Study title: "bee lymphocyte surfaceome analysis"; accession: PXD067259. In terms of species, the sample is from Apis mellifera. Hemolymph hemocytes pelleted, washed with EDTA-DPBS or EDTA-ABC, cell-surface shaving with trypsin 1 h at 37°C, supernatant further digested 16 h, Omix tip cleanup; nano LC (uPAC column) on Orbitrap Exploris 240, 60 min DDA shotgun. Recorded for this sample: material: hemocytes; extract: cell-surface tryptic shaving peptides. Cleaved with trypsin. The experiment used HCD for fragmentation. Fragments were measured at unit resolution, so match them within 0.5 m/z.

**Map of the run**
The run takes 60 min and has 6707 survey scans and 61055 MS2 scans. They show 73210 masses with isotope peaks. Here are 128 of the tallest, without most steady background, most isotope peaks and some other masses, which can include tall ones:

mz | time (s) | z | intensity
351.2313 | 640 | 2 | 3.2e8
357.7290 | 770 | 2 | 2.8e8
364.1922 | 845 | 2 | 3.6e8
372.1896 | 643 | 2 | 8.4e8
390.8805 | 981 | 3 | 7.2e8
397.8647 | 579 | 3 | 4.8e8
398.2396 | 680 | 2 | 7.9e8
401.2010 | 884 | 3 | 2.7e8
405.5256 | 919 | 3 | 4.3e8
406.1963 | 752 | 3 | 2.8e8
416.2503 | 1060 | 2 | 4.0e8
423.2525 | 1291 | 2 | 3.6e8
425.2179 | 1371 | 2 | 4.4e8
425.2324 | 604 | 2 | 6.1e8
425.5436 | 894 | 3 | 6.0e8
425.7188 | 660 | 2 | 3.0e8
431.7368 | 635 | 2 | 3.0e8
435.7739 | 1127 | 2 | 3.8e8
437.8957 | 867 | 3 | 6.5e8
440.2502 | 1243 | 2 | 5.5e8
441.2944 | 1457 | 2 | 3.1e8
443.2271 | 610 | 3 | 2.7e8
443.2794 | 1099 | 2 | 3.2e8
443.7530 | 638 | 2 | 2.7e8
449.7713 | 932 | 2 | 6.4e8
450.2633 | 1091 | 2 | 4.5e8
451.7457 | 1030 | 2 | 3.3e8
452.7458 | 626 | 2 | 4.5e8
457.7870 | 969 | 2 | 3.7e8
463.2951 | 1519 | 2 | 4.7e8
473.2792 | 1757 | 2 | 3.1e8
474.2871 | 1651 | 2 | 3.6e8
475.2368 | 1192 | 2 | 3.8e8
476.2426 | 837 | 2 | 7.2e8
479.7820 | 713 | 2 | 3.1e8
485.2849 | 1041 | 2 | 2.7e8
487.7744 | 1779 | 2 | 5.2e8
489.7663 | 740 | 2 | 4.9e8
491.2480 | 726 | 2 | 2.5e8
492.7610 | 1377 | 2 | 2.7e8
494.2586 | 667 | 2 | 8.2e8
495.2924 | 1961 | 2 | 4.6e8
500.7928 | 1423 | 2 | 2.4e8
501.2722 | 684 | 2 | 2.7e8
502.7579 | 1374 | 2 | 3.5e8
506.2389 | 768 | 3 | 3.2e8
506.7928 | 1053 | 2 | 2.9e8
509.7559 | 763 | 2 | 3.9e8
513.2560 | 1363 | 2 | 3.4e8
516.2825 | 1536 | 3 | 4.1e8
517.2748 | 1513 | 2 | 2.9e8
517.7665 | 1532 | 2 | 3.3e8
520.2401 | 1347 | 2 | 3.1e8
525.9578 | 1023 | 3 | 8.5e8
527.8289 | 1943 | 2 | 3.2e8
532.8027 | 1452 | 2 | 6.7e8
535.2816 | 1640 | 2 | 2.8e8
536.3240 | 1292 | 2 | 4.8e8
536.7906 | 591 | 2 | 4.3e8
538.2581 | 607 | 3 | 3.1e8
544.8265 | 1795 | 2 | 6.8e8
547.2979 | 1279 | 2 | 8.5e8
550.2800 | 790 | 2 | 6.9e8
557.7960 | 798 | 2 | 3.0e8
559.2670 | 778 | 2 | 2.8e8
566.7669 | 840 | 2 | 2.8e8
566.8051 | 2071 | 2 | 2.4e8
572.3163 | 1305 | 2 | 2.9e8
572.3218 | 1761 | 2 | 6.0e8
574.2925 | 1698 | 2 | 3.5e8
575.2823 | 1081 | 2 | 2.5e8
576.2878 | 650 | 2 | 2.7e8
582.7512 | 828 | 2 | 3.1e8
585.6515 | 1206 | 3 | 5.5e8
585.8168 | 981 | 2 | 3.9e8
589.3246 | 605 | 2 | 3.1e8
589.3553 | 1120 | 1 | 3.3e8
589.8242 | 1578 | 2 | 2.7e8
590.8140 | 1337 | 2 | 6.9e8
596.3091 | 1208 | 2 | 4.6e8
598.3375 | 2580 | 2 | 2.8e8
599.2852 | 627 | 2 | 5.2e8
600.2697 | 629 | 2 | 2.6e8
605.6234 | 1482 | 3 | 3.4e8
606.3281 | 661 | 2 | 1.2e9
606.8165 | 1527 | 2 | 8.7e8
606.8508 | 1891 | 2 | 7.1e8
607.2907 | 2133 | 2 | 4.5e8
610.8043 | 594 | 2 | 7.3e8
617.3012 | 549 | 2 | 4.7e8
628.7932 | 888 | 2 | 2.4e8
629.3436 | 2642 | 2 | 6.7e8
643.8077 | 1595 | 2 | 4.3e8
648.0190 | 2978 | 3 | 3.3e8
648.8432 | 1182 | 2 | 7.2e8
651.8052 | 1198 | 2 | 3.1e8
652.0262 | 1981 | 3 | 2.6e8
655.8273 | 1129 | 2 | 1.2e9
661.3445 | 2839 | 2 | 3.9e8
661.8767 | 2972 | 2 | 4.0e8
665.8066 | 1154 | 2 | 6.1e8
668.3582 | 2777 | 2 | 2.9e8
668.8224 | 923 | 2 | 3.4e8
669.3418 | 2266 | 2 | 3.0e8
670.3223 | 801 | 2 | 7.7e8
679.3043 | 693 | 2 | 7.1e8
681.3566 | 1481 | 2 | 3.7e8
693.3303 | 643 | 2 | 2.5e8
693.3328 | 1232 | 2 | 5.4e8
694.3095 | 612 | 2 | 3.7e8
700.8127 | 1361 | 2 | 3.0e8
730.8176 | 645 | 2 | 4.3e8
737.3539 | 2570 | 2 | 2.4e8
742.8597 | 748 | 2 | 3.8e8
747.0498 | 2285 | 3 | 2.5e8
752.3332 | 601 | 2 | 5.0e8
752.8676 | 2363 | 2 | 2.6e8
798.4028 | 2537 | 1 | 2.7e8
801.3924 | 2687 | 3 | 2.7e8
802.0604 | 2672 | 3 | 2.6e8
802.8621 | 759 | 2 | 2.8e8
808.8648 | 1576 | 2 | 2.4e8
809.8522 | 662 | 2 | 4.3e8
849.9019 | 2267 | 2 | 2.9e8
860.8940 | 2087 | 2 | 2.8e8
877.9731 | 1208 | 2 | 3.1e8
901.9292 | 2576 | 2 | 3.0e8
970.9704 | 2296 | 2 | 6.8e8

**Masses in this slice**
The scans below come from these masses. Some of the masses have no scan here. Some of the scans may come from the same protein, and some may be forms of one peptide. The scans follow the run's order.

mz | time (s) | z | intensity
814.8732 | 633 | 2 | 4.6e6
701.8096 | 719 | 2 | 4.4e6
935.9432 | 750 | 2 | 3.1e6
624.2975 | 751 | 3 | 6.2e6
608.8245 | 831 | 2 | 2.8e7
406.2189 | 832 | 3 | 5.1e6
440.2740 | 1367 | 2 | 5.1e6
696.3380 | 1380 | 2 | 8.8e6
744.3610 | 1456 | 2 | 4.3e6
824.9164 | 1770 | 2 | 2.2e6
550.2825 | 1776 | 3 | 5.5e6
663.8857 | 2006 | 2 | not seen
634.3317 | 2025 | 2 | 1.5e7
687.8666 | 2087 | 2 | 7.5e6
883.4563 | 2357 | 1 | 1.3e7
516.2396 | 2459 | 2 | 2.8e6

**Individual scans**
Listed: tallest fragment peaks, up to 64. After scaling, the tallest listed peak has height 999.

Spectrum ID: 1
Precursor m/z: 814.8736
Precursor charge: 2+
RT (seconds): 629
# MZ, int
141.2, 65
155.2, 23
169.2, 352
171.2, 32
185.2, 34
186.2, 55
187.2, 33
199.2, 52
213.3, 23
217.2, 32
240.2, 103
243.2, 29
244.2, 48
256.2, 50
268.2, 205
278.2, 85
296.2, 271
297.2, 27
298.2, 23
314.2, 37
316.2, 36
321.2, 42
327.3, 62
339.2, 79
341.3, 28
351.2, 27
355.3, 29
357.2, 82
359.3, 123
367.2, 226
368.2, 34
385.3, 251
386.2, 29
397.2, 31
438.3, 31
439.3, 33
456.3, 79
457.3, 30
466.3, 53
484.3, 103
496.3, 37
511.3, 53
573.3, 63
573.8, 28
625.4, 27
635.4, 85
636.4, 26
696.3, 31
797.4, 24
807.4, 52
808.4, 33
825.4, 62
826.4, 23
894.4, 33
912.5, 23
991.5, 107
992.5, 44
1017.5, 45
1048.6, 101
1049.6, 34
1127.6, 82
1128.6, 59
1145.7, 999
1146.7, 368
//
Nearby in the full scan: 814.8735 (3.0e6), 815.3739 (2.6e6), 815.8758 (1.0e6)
Sequence: ESPAVPGPSGDNAESSK [near certain]
Fragment assignments: 199.2 [b2-H2O], 296.2 [b3-H2O], 314.2 [b3], 321.2 [y3], 357.2 [a4], 367.2 [b4-H2O], 368.2 [b4-H2O 13C], 385.3 [b4], 386.2 [b4 13C], 456.3 [a5], 466.3 [b5-H2O], 484.3 [b5], 573.3 [y12 2+], 635.4 [y6], 636.4 [y6 13C], 807.4 [y8], 808.4 [y8 13C], 894.4 [y9], 991.5 [y10], 992.5 [y10 13C], 1048.6 [y11], 1049.6 [y11 13C], 1127.6 [y12-H2O], 1145.7 [y12], 1146.7 [y12 13C]

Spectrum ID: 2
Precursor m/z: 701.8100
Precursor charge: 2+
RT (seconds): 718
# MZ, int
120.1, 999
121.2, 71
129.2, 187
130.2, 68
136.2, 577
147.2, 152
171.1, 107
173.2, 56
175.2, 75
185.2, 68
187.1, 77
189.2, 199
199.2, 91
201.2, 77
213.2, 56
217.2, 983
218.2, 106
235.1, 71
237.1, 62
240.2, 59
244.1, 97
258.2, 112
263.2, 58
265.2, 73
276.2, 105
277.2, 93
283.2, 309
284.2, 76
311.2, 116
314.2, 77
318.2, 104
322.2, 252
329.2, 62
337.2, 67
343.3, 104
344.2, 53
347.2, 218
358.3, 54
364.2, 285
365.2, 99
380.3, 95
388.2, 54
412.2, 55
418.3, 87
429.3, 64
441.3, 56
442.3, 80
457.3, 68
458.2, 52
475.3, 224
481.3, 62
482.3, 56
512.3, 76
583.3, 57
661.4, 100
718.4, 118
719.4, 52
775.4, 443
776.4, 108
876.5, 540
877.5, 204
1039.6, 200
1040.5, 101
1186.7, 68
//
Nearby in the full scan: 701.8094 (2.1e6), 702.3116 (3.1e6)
Sequence: TDFYTGGGEGAAEK [near certain]
Fragment assignments: 120.1 [imm(F)], 129.2 [y1-H2O], 136.2 [imm(Y)], 147.2 [y1], 189.2 [a2], 199.2 [b2-H2O], 217.2 [b2], 258.2 [y2-H2O], 276.2 [y2], 329.2 [y3-H2O], 347.2 [y3], 364.2 [b3], 365.2 [b3 13C], 388.2 [y9 2+], 418.3 [y4], 457.3 [y5-H2O], 475.3 [y5], 661.4 [y7], 718.4 [y8], 719.4 [y8 13C], 775.4 [y9], 776.4 [y9 13C], 876.5 [y10], 877.5 [y10 13C], 1039.6 [y11], 1040.5 [y11 13C], 1186.7 [y12]

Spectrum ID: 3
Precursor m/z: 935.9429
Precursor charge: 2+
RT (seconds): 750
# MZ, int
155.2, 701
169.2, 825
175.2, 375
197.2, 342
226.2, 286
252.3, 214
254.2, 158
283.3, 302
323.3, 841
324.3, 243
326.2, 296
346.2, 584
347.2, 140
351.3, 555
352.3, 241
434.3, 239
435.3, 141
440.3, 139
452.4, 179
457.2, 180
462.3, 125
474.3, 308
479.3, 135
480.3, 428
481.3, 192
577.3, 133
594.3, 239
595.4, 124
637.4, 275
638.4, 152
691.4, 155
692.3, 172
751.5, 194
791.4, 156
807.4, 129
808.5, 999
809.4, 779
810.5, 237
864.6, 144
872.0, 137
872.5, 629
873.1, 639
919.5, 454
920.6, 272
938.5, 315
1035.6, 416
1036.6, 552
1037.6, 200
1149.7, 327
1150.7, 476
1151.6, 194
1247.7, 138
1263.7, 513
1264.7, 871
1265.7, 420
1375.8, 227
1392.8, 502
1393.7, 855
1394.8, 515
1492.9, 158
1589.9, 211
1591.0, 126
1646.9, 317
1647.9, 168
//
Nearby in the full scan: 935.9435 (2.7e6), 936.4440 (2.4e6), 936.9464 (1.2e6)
Sequence: GAPGPVENNVQGNYQGNR [near certain]
Fragment assignments: 175.2 [y1], 226.2 [b3], 283.3 [b4], 346.2 [y3], 457.2 [y4-NH3], 474.3 [y4], 479.3 [b6], 637.4 [y5], 638.4 [y5 13C], 751.5 [y6], 791.4 [y7-NH3], 808.5 [y7], 872.0 [y16 2+], 919.5 [y8-NH3], 920.6 [y8-NH3 13C], 1035.6 [y9], 1149.7 [y10], 1263.7 [y11], 1375.8 [y12-NH3], 1392.8 [y12]

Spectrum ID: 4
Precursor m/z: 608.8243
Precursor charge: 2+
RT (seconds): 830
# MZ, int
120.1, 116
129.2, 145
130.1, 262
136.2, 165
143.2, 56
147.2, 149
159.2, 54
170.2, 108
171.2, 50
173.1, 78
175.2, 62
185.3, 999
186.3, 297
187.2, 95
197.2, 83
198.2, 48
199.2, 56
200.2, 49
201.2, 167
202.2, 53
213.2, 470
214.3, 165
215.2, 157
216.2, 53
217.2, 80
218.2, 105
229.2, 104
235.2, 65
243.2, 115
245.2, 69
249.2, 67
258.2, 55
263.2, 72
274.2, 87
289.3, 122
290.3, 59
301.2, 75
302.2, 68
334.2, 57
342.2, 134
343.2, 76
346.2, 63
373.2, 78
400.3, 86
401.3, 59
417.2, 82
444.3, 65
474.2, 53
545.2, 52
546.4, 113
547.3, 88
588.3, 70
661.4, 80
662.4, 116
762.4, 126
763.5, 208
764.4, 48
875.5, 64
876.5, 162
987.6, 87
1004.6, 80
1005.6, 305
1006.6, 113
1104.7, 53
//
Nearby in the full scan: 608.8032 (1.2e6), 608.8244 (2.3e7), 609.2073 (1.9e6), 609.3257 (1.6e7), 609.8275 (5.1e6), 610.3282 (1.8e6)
Sequence: IVELTDEQAAK [near certain]
Fragment assignments: 129.2 [y1-H2O], 130.1 [y1-NH3], 147.2 [y1], 185.3 [a2], 201.2 [y2-NH3], 213.2 [b2], 218.2 [y2], 289.3 [y3], 342.2 [b3], 400.3 [y4-NH3], 417.2 [y4], 546.4 [y5], 661.4 [y6], 762.4 [y7], 875.5 [y8], 987.6 [y9-NH3], 1004.6 [y9]

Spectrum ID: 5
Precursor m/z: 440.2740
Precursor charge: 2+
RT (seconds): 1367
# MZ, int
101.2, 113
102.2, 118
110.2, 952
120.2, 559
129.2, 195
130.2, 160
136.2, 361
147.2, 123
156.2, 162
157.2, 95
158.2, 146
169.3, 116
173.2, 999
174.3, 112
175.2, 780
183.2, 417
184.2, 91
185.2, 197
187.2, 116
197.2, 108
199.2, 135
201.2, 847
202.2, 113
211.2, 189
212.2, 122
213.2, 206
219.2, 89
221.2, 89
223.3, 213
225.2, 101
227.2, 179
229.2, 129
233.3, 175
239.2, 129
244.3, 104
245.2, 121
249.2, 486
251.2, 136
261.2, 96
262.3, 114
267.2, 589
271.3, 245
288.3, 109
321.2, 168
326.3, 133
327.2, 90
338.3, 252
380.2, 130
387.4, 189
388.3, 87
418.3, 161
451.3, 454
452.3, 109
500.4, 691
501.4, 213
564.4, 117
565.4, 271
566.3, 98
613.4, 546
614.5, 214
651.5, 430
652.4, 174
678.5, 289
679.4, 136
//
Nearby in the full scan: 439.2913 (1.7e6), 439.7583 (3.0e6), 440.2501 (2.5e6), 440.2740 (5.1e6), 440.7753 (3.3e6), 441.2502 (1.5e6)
Sequence: [Acetyl]-SHIIVIR [near certain]
Fragment assignments: 110.2 [imm(H)], 175.2 [y1], 239.2 [a2], 249.2 [b2-H2O], 267.2 [b2], 271.3 [y2-NH3], 288.3 [y2], 380.2 [b3], 387.4 [y3], 500.4 [y4], 501.4 [y4 13C], 613.4 [y5], 614.5 [y5 13C]

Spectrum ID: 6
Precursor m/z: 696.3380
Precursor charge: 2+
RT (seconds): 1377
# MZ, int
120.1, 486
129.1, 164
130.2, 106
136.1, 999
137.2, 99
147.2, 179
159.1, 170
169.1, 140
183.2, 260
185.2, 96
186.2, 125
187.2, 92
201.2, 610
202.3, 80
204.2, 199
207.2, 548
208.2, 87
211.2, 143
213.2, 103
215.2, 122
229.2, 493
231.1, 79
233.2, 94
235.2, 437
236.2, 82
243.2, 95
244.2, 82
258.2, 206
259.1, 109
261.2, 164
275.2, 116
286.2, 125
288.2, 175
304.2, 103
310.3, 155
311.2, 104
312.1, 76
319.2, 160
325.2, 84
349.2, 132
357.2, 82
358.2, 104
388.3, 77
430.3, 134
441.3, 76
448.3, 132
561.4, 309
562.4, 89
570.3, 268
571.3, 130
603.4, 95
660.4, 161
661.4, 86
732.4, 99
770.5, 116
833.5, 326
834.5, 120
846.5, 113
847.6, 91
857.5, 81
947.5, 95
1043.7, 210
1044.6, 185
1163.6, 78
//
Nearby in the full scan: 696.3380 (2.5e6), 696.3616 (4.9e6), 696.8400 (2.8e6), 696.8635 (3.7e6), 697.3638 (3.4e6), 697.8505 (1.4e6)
Sequence: VEESTWVIEDGK [near certain]
Fragment assignments: 129.1 [y1-H2O], 147.2 [y1], 159.1 [imm(W)], 186.2 [y2-H2O], 201.2 [a2], 204.2 [y2], 211.2 [b2-H2O], 229.2 [b2], 319.2 [y3], 358.2 [b3], 430.3 [y4-H2O], 448.3 [y4], 561.4 [y5], 562.4 [y5 13C], 660.4 [y6], 661.4 [y6 13C], 732.4 [b6], 846.5 [y7], 947.5 [y8], 1163.6 [y10]

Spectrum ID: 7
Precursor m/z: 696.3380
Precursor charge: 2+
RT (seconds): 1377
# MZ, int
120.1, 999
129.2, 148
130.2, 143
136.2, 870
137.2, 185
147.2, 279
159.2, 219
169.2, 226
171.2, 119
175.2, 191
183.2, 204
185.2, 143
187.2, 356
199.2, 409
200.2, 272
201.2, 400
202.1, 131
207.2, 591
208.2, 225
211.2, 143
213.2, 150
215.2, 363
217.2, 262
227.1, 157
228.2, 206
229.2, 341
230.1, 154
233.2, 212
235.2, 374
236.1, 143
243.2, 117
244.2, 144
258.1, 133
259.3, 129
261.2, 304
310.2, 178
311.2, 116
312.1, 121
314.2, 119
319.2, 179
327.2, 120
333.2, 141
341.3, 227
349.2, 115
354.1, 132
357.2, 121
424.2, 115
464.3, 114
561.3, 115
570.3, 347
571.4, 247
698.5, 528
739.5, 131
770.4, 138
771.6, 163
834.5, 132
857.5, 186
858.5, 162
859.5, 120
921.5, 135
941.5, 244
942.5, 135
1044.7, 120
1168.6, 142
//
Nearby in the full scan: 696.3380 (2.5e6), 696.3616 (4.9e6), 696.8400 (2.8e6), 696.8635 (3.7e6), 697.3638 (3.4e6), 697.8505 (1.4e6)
Same precursor as scan 6 and at about the same time. Shared peaks include scan 6's b2, y1, y3 and y5.
Sequence: VEESTWVIEDGK [very likely]
Fragment assignments: 129.2 [y1-H2O], 147.2 [y1], 159.2 [imm(W)], 201.2 [a2], 211.2 [b2-H2O], 229.2 [b2], 319.2 [y3], 561.3 [y5]

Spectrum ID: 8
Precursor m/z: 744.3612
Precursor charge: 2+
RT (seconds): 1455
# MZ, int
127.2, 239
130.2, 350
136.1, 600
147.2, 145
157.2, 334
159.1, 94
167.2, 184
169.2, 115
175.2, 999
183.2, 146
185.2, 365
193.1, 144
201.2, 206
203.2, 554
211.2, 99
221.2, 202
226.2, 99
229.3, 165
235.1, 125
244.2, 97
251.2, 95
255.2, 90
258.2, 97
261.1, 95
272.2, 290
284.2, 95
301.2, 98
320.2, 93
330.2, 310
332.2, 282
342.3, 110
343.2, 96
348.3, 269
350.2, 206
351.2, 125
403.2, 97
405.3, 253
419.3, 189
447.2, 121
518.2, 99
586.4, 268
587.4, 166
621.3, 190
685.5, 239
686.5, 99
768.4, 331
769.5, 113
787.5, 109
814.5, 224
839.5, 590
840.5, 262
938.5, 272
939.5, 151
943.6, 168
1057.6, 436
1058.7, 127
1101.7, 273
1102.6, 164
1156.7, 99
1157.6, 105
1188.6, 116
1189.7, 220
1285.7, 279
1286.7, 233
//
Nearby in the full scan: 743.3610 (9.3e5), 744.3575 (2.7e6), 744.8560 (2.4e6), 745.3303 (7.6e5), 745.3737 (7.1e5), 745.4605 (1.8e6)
Sequence: AMEVNEEVSNIPR [near certain]
Fragment assignments: 157.2 [y1-H2O], 175.2 [y1 or a2], 185.2 [b2-H2O], 203.2 [b2], 255.2 [y2-NH3], 272.2 [y2], 332.2 [b3], 403.2 [a4], 586.4 [y5], 685.5 [y6], 686.5 [y6 13C], 814.5 [y7], 943.6 [y8], 1057.6 [y9], 1058.7 [y9 13C], 1156.7 [y10], 1188.6 [a11], 1285.7 [y11], 1286.7 [y11 13C]

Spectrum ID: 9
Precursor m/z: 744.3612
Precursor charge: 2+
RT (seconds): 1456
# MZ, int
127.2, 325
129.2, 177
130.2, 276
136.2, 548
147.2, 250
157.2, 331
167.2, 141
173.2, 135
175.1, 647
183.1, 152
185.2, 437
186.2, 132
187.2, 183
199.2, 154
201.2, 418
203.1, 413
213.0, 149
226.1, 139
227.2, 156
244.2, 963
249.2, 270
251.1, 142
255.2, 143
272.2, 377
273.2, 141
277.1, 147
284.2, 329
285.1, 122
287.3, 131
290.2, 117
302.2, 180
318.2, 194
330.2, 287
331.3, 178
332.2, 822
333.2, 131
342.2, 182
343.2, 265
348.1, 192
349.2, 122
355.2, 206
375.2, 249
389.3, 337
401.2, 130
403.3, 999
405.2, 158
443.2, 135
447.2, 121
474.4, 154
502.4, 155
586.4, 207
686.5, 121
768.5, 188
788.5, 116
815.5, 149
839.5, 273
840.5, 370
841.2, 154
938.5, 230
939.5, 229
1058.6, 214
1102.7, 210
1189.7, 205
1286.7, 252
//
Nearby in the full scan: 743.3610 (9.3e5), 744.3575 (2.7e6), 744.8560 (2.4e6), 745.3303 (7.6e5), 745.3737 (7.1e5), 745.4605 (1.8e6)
Same precursor as scan 8 and at about the same time. Recurring here: that scan's b2, b3, y2 and y5.
Sequence: AMEVNEEVSNIPR [near certain]
Fragment assignments: 157.2 [y1-H2O], 175.1 [y1 or a2], 185.2 [b2-H2O], 203.1 [b2], 255.2 [y2-NH3], 272.2 [y2], 332.2 [b3], 343.2 [y6 2+], 403.3 [a4], 586.4 [y5]

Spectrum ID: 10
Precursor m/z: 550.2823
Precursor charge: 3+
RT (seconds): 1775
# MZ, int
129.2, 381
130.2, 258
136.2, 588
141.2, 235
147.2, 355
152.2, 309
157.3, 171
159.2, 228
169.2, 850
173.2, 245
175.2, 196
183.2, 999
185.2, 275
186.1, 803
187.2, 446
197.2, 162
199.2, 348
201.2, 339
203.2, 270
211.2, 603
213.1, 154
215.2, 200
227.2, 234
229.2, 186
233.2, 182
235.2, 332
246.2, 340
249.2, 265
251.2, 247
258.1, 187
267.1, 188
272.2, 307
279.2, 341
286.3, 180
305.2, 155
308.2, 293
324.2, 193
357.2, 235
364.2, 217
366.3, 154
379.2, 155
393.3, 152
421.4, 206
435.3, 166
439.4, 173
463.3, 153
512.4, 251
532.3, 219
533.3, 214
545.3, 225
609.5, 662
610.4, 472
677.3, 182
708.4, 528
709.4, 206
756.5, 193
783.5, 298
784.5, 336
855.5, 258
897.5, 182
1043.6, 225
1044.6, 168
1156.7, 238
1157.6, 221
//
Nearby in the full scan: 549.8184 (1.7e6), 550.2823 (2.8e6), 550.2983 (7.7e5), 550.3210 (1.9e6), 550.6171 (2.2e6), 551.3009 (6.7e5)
Sequence: GQPPIIDGDFPHEVK [near certain]
Fragment assignments: 129.2 [y1-H2O], 147.2 [y1], 186.1 [b2], 229.2 [y2-NH3], 246.2 [y2], 305.2 [y5 2+], 357.2 [y3-H2O], 512.4 [y4], 609.5 [y5], 756.5 [y6], 1043.6 [y9], 1044.6 [y9 13C], 1156.7 [y10]

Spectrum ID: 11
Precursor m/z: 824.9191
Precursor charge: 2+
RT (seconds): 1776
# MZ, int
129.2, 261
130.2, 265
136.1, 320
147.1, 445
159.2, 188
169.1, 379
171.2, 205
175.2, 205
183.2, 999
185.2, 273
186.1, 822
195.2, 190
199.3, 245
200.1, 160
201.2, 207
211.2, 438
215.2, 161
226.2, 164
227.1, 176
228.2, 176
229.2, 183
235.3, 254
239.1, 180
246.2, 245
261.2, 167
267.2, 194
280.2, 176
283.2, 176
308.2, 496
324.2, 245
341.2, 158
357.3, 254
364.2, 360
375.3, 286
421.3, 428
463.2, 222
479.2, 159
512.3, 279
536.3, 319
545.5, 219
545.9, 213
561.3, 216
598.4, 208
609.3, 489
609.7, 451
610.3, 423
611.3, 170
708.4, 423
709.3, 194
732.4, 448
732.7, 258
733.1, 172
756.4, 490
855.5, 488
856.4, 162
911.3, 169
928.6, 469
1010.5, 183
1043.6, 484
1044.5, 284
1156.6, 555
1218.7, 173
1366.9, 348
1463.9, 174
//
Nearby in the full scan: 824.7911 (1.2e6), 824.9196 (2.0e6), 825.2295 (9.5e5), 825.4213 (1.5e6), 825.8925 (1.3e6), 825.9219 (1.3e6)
Same neutral mass as scan 10, at another charge and at about the same time. The peaks in common include that scan's b2, y1, y2, y4, y5, y6, y9 and y10.
Sequence: GQPPIIDGDFPHEVK [near certain]
Fragment assignments: 129.2 [y1-H2O], 130.2 [y1-NH3], 147.1 [y1], 169.1 [b2-NH3], 186.1 [b2], 229.2 [y2-NH3], 246.2 [y2], 283.2 [b3], 357.3 [y3-H2O], 375.3 [y3], 512.3 [y4], 609.3 [y5], 732.4 [y13 2+], 756.4 [y6], 928.6 [y8], 1043.6 [y9], 1044.5 [y9 13C], 1156.6 [y10], 1366.9 [y12], 1463.9 [y13]

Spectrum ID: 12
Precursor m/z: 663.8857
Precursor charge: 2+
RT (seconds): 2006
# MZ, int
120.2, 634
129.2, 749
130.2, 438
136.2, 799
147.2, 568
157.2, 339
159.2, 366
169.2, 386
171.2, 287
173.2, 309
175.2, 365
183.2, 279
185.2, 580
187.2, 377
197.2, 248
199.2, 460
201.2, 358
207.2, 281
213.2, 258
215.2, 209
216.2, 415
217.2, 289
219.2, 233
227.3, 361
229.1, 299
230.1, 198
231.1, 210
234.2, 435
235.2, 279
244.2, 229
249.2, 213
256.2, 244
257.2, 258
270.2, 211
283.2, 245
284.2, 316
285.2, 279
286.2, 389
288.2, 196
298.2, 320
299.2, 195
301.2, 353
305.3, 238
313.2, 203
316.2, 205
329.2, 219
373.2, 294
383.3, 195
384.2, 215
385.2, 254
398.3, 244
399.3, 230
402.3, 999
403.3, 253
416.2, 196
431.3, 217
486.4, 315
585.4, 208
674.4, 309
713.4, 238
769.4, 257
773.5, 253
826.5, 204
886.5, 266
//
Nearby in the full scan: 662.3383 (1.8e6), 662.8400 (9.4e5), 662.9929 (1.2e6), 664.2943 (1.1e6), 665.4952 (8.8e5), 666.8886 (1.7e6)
Sequence: KGDDILALVPASK [near certain]
Fragment assignments: 129.2 [y1-H2O], 147.2 [y1], 169.2 [b2-NH3], 234.2 [y2], 283.2 [b3-H2O], 284.2 [b3-NH3], 288.2 [y3-NH3], 301.2 [b3], 305.3 [y3], 384.2 [y4-H2O], 385.2 [y4-NH3], 398.3 [b4-H2O], 402.3 [y4], 403.3 [y4 13C], 416.2 [b4], 713.4 [b7], 826.5 [b8]

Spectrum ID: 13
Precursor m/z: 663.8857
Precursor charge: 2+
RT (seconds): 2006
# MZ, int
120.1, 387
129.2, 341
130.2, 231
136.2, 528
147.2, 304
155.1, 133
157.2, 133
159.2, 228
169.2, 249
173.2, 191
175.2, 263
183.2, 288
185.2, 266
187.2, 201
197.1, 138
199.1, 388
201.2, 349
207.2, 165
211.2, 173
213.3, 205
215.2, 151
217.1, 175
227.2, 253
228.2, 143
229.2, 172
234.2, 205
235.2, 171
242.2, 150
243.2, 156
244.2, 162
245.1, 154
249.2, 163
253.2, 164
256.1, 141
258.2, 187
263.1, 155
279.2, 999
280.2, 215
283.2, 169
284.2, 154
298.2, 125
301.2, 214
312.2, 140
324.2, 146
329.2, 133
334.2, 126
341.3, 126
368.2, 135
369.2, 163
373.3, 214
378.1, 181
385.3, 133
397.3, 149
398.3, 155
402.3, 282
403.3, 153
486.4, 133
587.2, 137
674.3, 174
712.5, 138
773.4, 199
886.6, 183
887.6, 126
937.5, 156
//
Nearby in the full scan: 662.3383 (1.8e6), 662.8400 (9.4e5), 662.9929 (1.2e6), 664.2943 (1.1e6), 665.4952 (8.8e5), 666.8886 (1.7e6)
Same precursor as scan 12 and at about the same time. Shared peaks include scan 12's b3, y1, y2 and y4.
Sequence: KGDDILALVPASK [very likely]
Fragment assignments: 129.2 [y1-H2O], 147.2 [y1], 169.2 [b2-NH3], 234.2 [y2], 283.2 [b3-H2O], 301.2 [b3], 385.3 [y4-NH3], 398.3 [b4-H2O], 402.3 [y4]

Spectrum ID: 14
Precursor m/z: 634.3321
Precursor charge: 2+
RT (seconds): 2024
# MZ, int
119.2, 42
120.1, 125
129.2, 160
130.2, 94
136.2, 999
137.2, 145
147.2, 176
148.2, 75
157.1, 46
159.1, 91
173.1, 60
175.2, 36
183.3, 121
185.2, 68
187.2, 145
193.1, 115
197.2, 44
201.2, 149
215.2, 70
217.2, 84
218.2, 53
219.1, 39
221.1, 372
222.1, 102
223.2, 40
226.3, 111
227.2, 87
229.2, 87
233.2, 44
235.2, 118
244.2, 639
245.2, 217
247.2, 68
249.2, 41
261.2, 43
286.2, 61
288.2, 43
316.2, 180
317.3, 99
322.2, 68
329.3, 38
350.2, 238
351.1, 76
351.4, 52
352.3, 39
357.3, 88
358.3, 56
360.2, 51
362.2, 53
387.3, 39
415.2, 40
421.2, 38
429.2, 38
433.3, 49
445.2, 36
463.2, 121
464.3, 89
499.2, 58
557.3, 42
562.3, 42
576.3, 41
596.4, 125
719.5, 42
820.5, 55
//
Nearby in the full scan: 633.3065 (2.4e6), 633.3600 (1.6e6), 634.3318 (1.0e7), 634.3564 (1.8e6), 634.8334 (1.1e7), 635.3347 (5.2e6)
Sequence: YGEVTDVFIPK [near certain]
Fragment assignments: 120.1 [imm(F)], 129.2 [y1-H2O], 147.2 [y1], 193.1 [a2], 221.1 [b2], 226.3 [y2-H2O], 244.2 [y2], 322.2 [a3], 350.2 [b3], 351.1 [b3 13C], 357.3 [y3], 421.2 [a4]

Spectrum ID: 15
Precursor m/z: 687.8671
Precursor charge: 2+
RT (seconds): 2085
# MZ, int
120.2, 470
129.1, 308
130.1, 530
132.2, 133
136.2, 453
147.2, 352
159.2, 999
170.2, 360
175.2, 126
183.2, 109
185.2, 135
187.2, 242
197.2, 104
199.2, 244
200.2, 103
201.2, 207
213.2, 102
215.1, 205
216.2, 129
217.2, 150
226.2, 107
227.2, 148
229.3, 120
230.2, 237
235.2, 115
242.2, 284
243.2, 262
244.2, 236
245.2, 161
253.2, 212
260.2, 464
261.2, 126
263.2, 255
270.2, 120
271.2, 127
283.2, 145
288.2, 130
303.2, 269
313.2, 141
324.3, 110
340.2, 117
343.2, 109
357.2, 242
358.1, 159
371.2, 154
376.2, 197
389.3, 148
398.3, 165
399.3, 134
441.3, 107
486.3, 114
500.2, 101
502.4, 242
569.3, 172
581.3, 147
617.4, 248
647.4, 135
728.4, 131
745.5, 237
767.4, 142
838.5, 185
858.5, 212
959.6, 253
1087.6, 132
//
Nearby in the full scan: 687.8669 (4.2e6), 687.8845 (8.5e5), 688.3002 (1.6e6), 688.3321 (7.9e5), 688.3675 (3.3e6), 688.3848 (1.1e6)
Sequence: WTQTLQDLEIK [near certain]
Fragment assignments: 129.1 [y1-H2O], 130.1 [y1-NH3], 147.2 [y1], 242.2 [y2-H2O], 260.2 [a2 or y2], 270.2 [b2-H2O], 288.2 [b2], 371.2 [y3-H2O], 389.3 [y3], 398.3 [b3-H2O], 500.2 [b4-NH3], 502.4 [y4], 617.4 [y5], 728.4 [y6-NH3], 745.5 [y6], 858.5 [y7], 959.6 [y8], 1087.6 [y9]

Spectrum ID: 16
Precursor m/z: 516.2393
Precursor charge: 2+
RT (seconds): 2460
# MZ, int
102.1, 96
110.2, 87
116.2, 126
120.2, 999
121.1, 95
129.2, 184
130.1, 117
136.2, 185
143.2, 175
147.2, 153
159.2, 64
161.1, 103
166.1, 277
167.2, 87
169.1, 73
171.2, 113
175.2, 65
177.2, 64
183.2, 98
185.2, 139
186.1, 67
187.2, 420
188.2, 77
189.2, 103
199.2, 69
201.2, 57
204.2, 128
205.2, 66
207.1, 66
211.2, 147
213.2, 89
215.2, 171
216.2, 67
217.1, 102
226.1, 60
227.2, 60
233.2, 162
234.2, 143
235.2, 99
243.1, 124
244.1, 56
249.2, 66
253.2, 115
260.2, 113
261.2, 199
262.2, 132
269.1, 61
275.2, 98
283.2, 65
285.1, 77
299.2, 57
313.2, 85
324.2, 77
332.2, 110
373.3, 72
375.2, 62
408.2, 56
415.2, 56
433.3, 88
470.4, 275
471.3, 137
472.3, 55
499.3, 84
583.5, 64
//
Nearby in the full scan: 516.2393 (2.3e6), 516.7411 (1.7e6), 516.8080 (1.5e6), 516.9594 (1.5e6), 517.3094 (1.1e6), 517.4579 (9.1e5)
Sequence: none found

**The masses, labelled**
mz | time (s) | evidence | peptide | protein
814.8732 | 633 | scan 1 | ESPAVPGPSGDNAESSK | Nuclear migration protein nudC (A0A7M7TEQ7)
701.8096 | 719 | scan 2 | TDFYTGGGEGAAEK | Nuclear migration protein nudC (A0A7M7TEQ7)
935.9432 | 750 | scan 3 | GAPGPVENNVQGNYQGNR | TAR DNA-binding protein 43 (A0A7M7R6M1)
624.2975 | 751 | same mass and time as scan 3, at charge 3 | GAPGPVENNVQGNYQGNR | TAR DNA-binding protein 43 (A0A7M7R6M1)
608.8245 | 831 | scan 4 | IVELTDEQAAK | Nuclear migration protein nudC (A0A7M7TEQ7)
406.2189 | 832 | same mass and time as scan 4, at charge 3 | IVELTDEQAAK | Nuclear migration protein nudC (A0A7M7TEQ7)
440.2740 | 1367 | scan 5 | [Acetyl]-SHIIVIR | N-acetyltransferase family 8 member 3 (A0A7M7LKP2)
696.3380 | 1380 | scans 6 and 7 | VEESTWVIEDGK | Nuclear migration protein nudC (A0A7M7TEQ7)
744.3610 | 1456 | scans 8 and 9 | AMEVNEEVSNIPR | N-acetyltransferase family 8 member 3 (A0A7M7LKP2)
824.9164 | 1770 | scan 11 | GQPPIIDGDFPHEVK | Nuclear migration protein nudC (A0A7M7TEQ7)
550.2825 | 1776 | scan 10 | GQPPIIDGDFPHEVK | Nuclear migration protein nudC (A0A7M7TEQ7)
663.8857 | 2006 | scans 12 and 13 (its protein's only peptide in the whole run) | KGDDILALVPASK | U5 small nuclear ribonucleoprotein 40 kDa protein (A0A7M7R961) (rests on one peptide)
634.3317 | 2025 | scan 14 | YGEVTDVFIPK | TAR DNA-binding protein 43 (A0A7M7R6M1)
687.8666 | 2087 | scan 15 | WTQTLQDLEIK | Nuclear migration protein nudC (A0A7M7TEQ7)
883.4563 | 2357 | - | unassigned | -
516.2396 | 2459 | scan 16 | unassigned | -

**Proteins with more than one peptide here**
- Scans 1, 2, 4, 6, 7, 10, 11 and 15: 6 peptides of Nuclear migration protein nudC (LOC408304, A0A7M7TEQ7). These scans cover residues 38-51, 106-116, 129-145, 178-188 and 217-243 of its 335 residues.
- Scans 3 and 14: 2 peptides of TAR DNA-binding protein 43 (LOC409065, A0A7M7R6M1). These scans cover residues 215-225 and 283-300 of its 467 residues.
- Scans 5, 8 and 9: 2 peptides of N-acetyltransferase family 8 member 3 (726303, A0A7M7LKP2). These scans cover residues 2-8 and 88-100 of its 269 residues.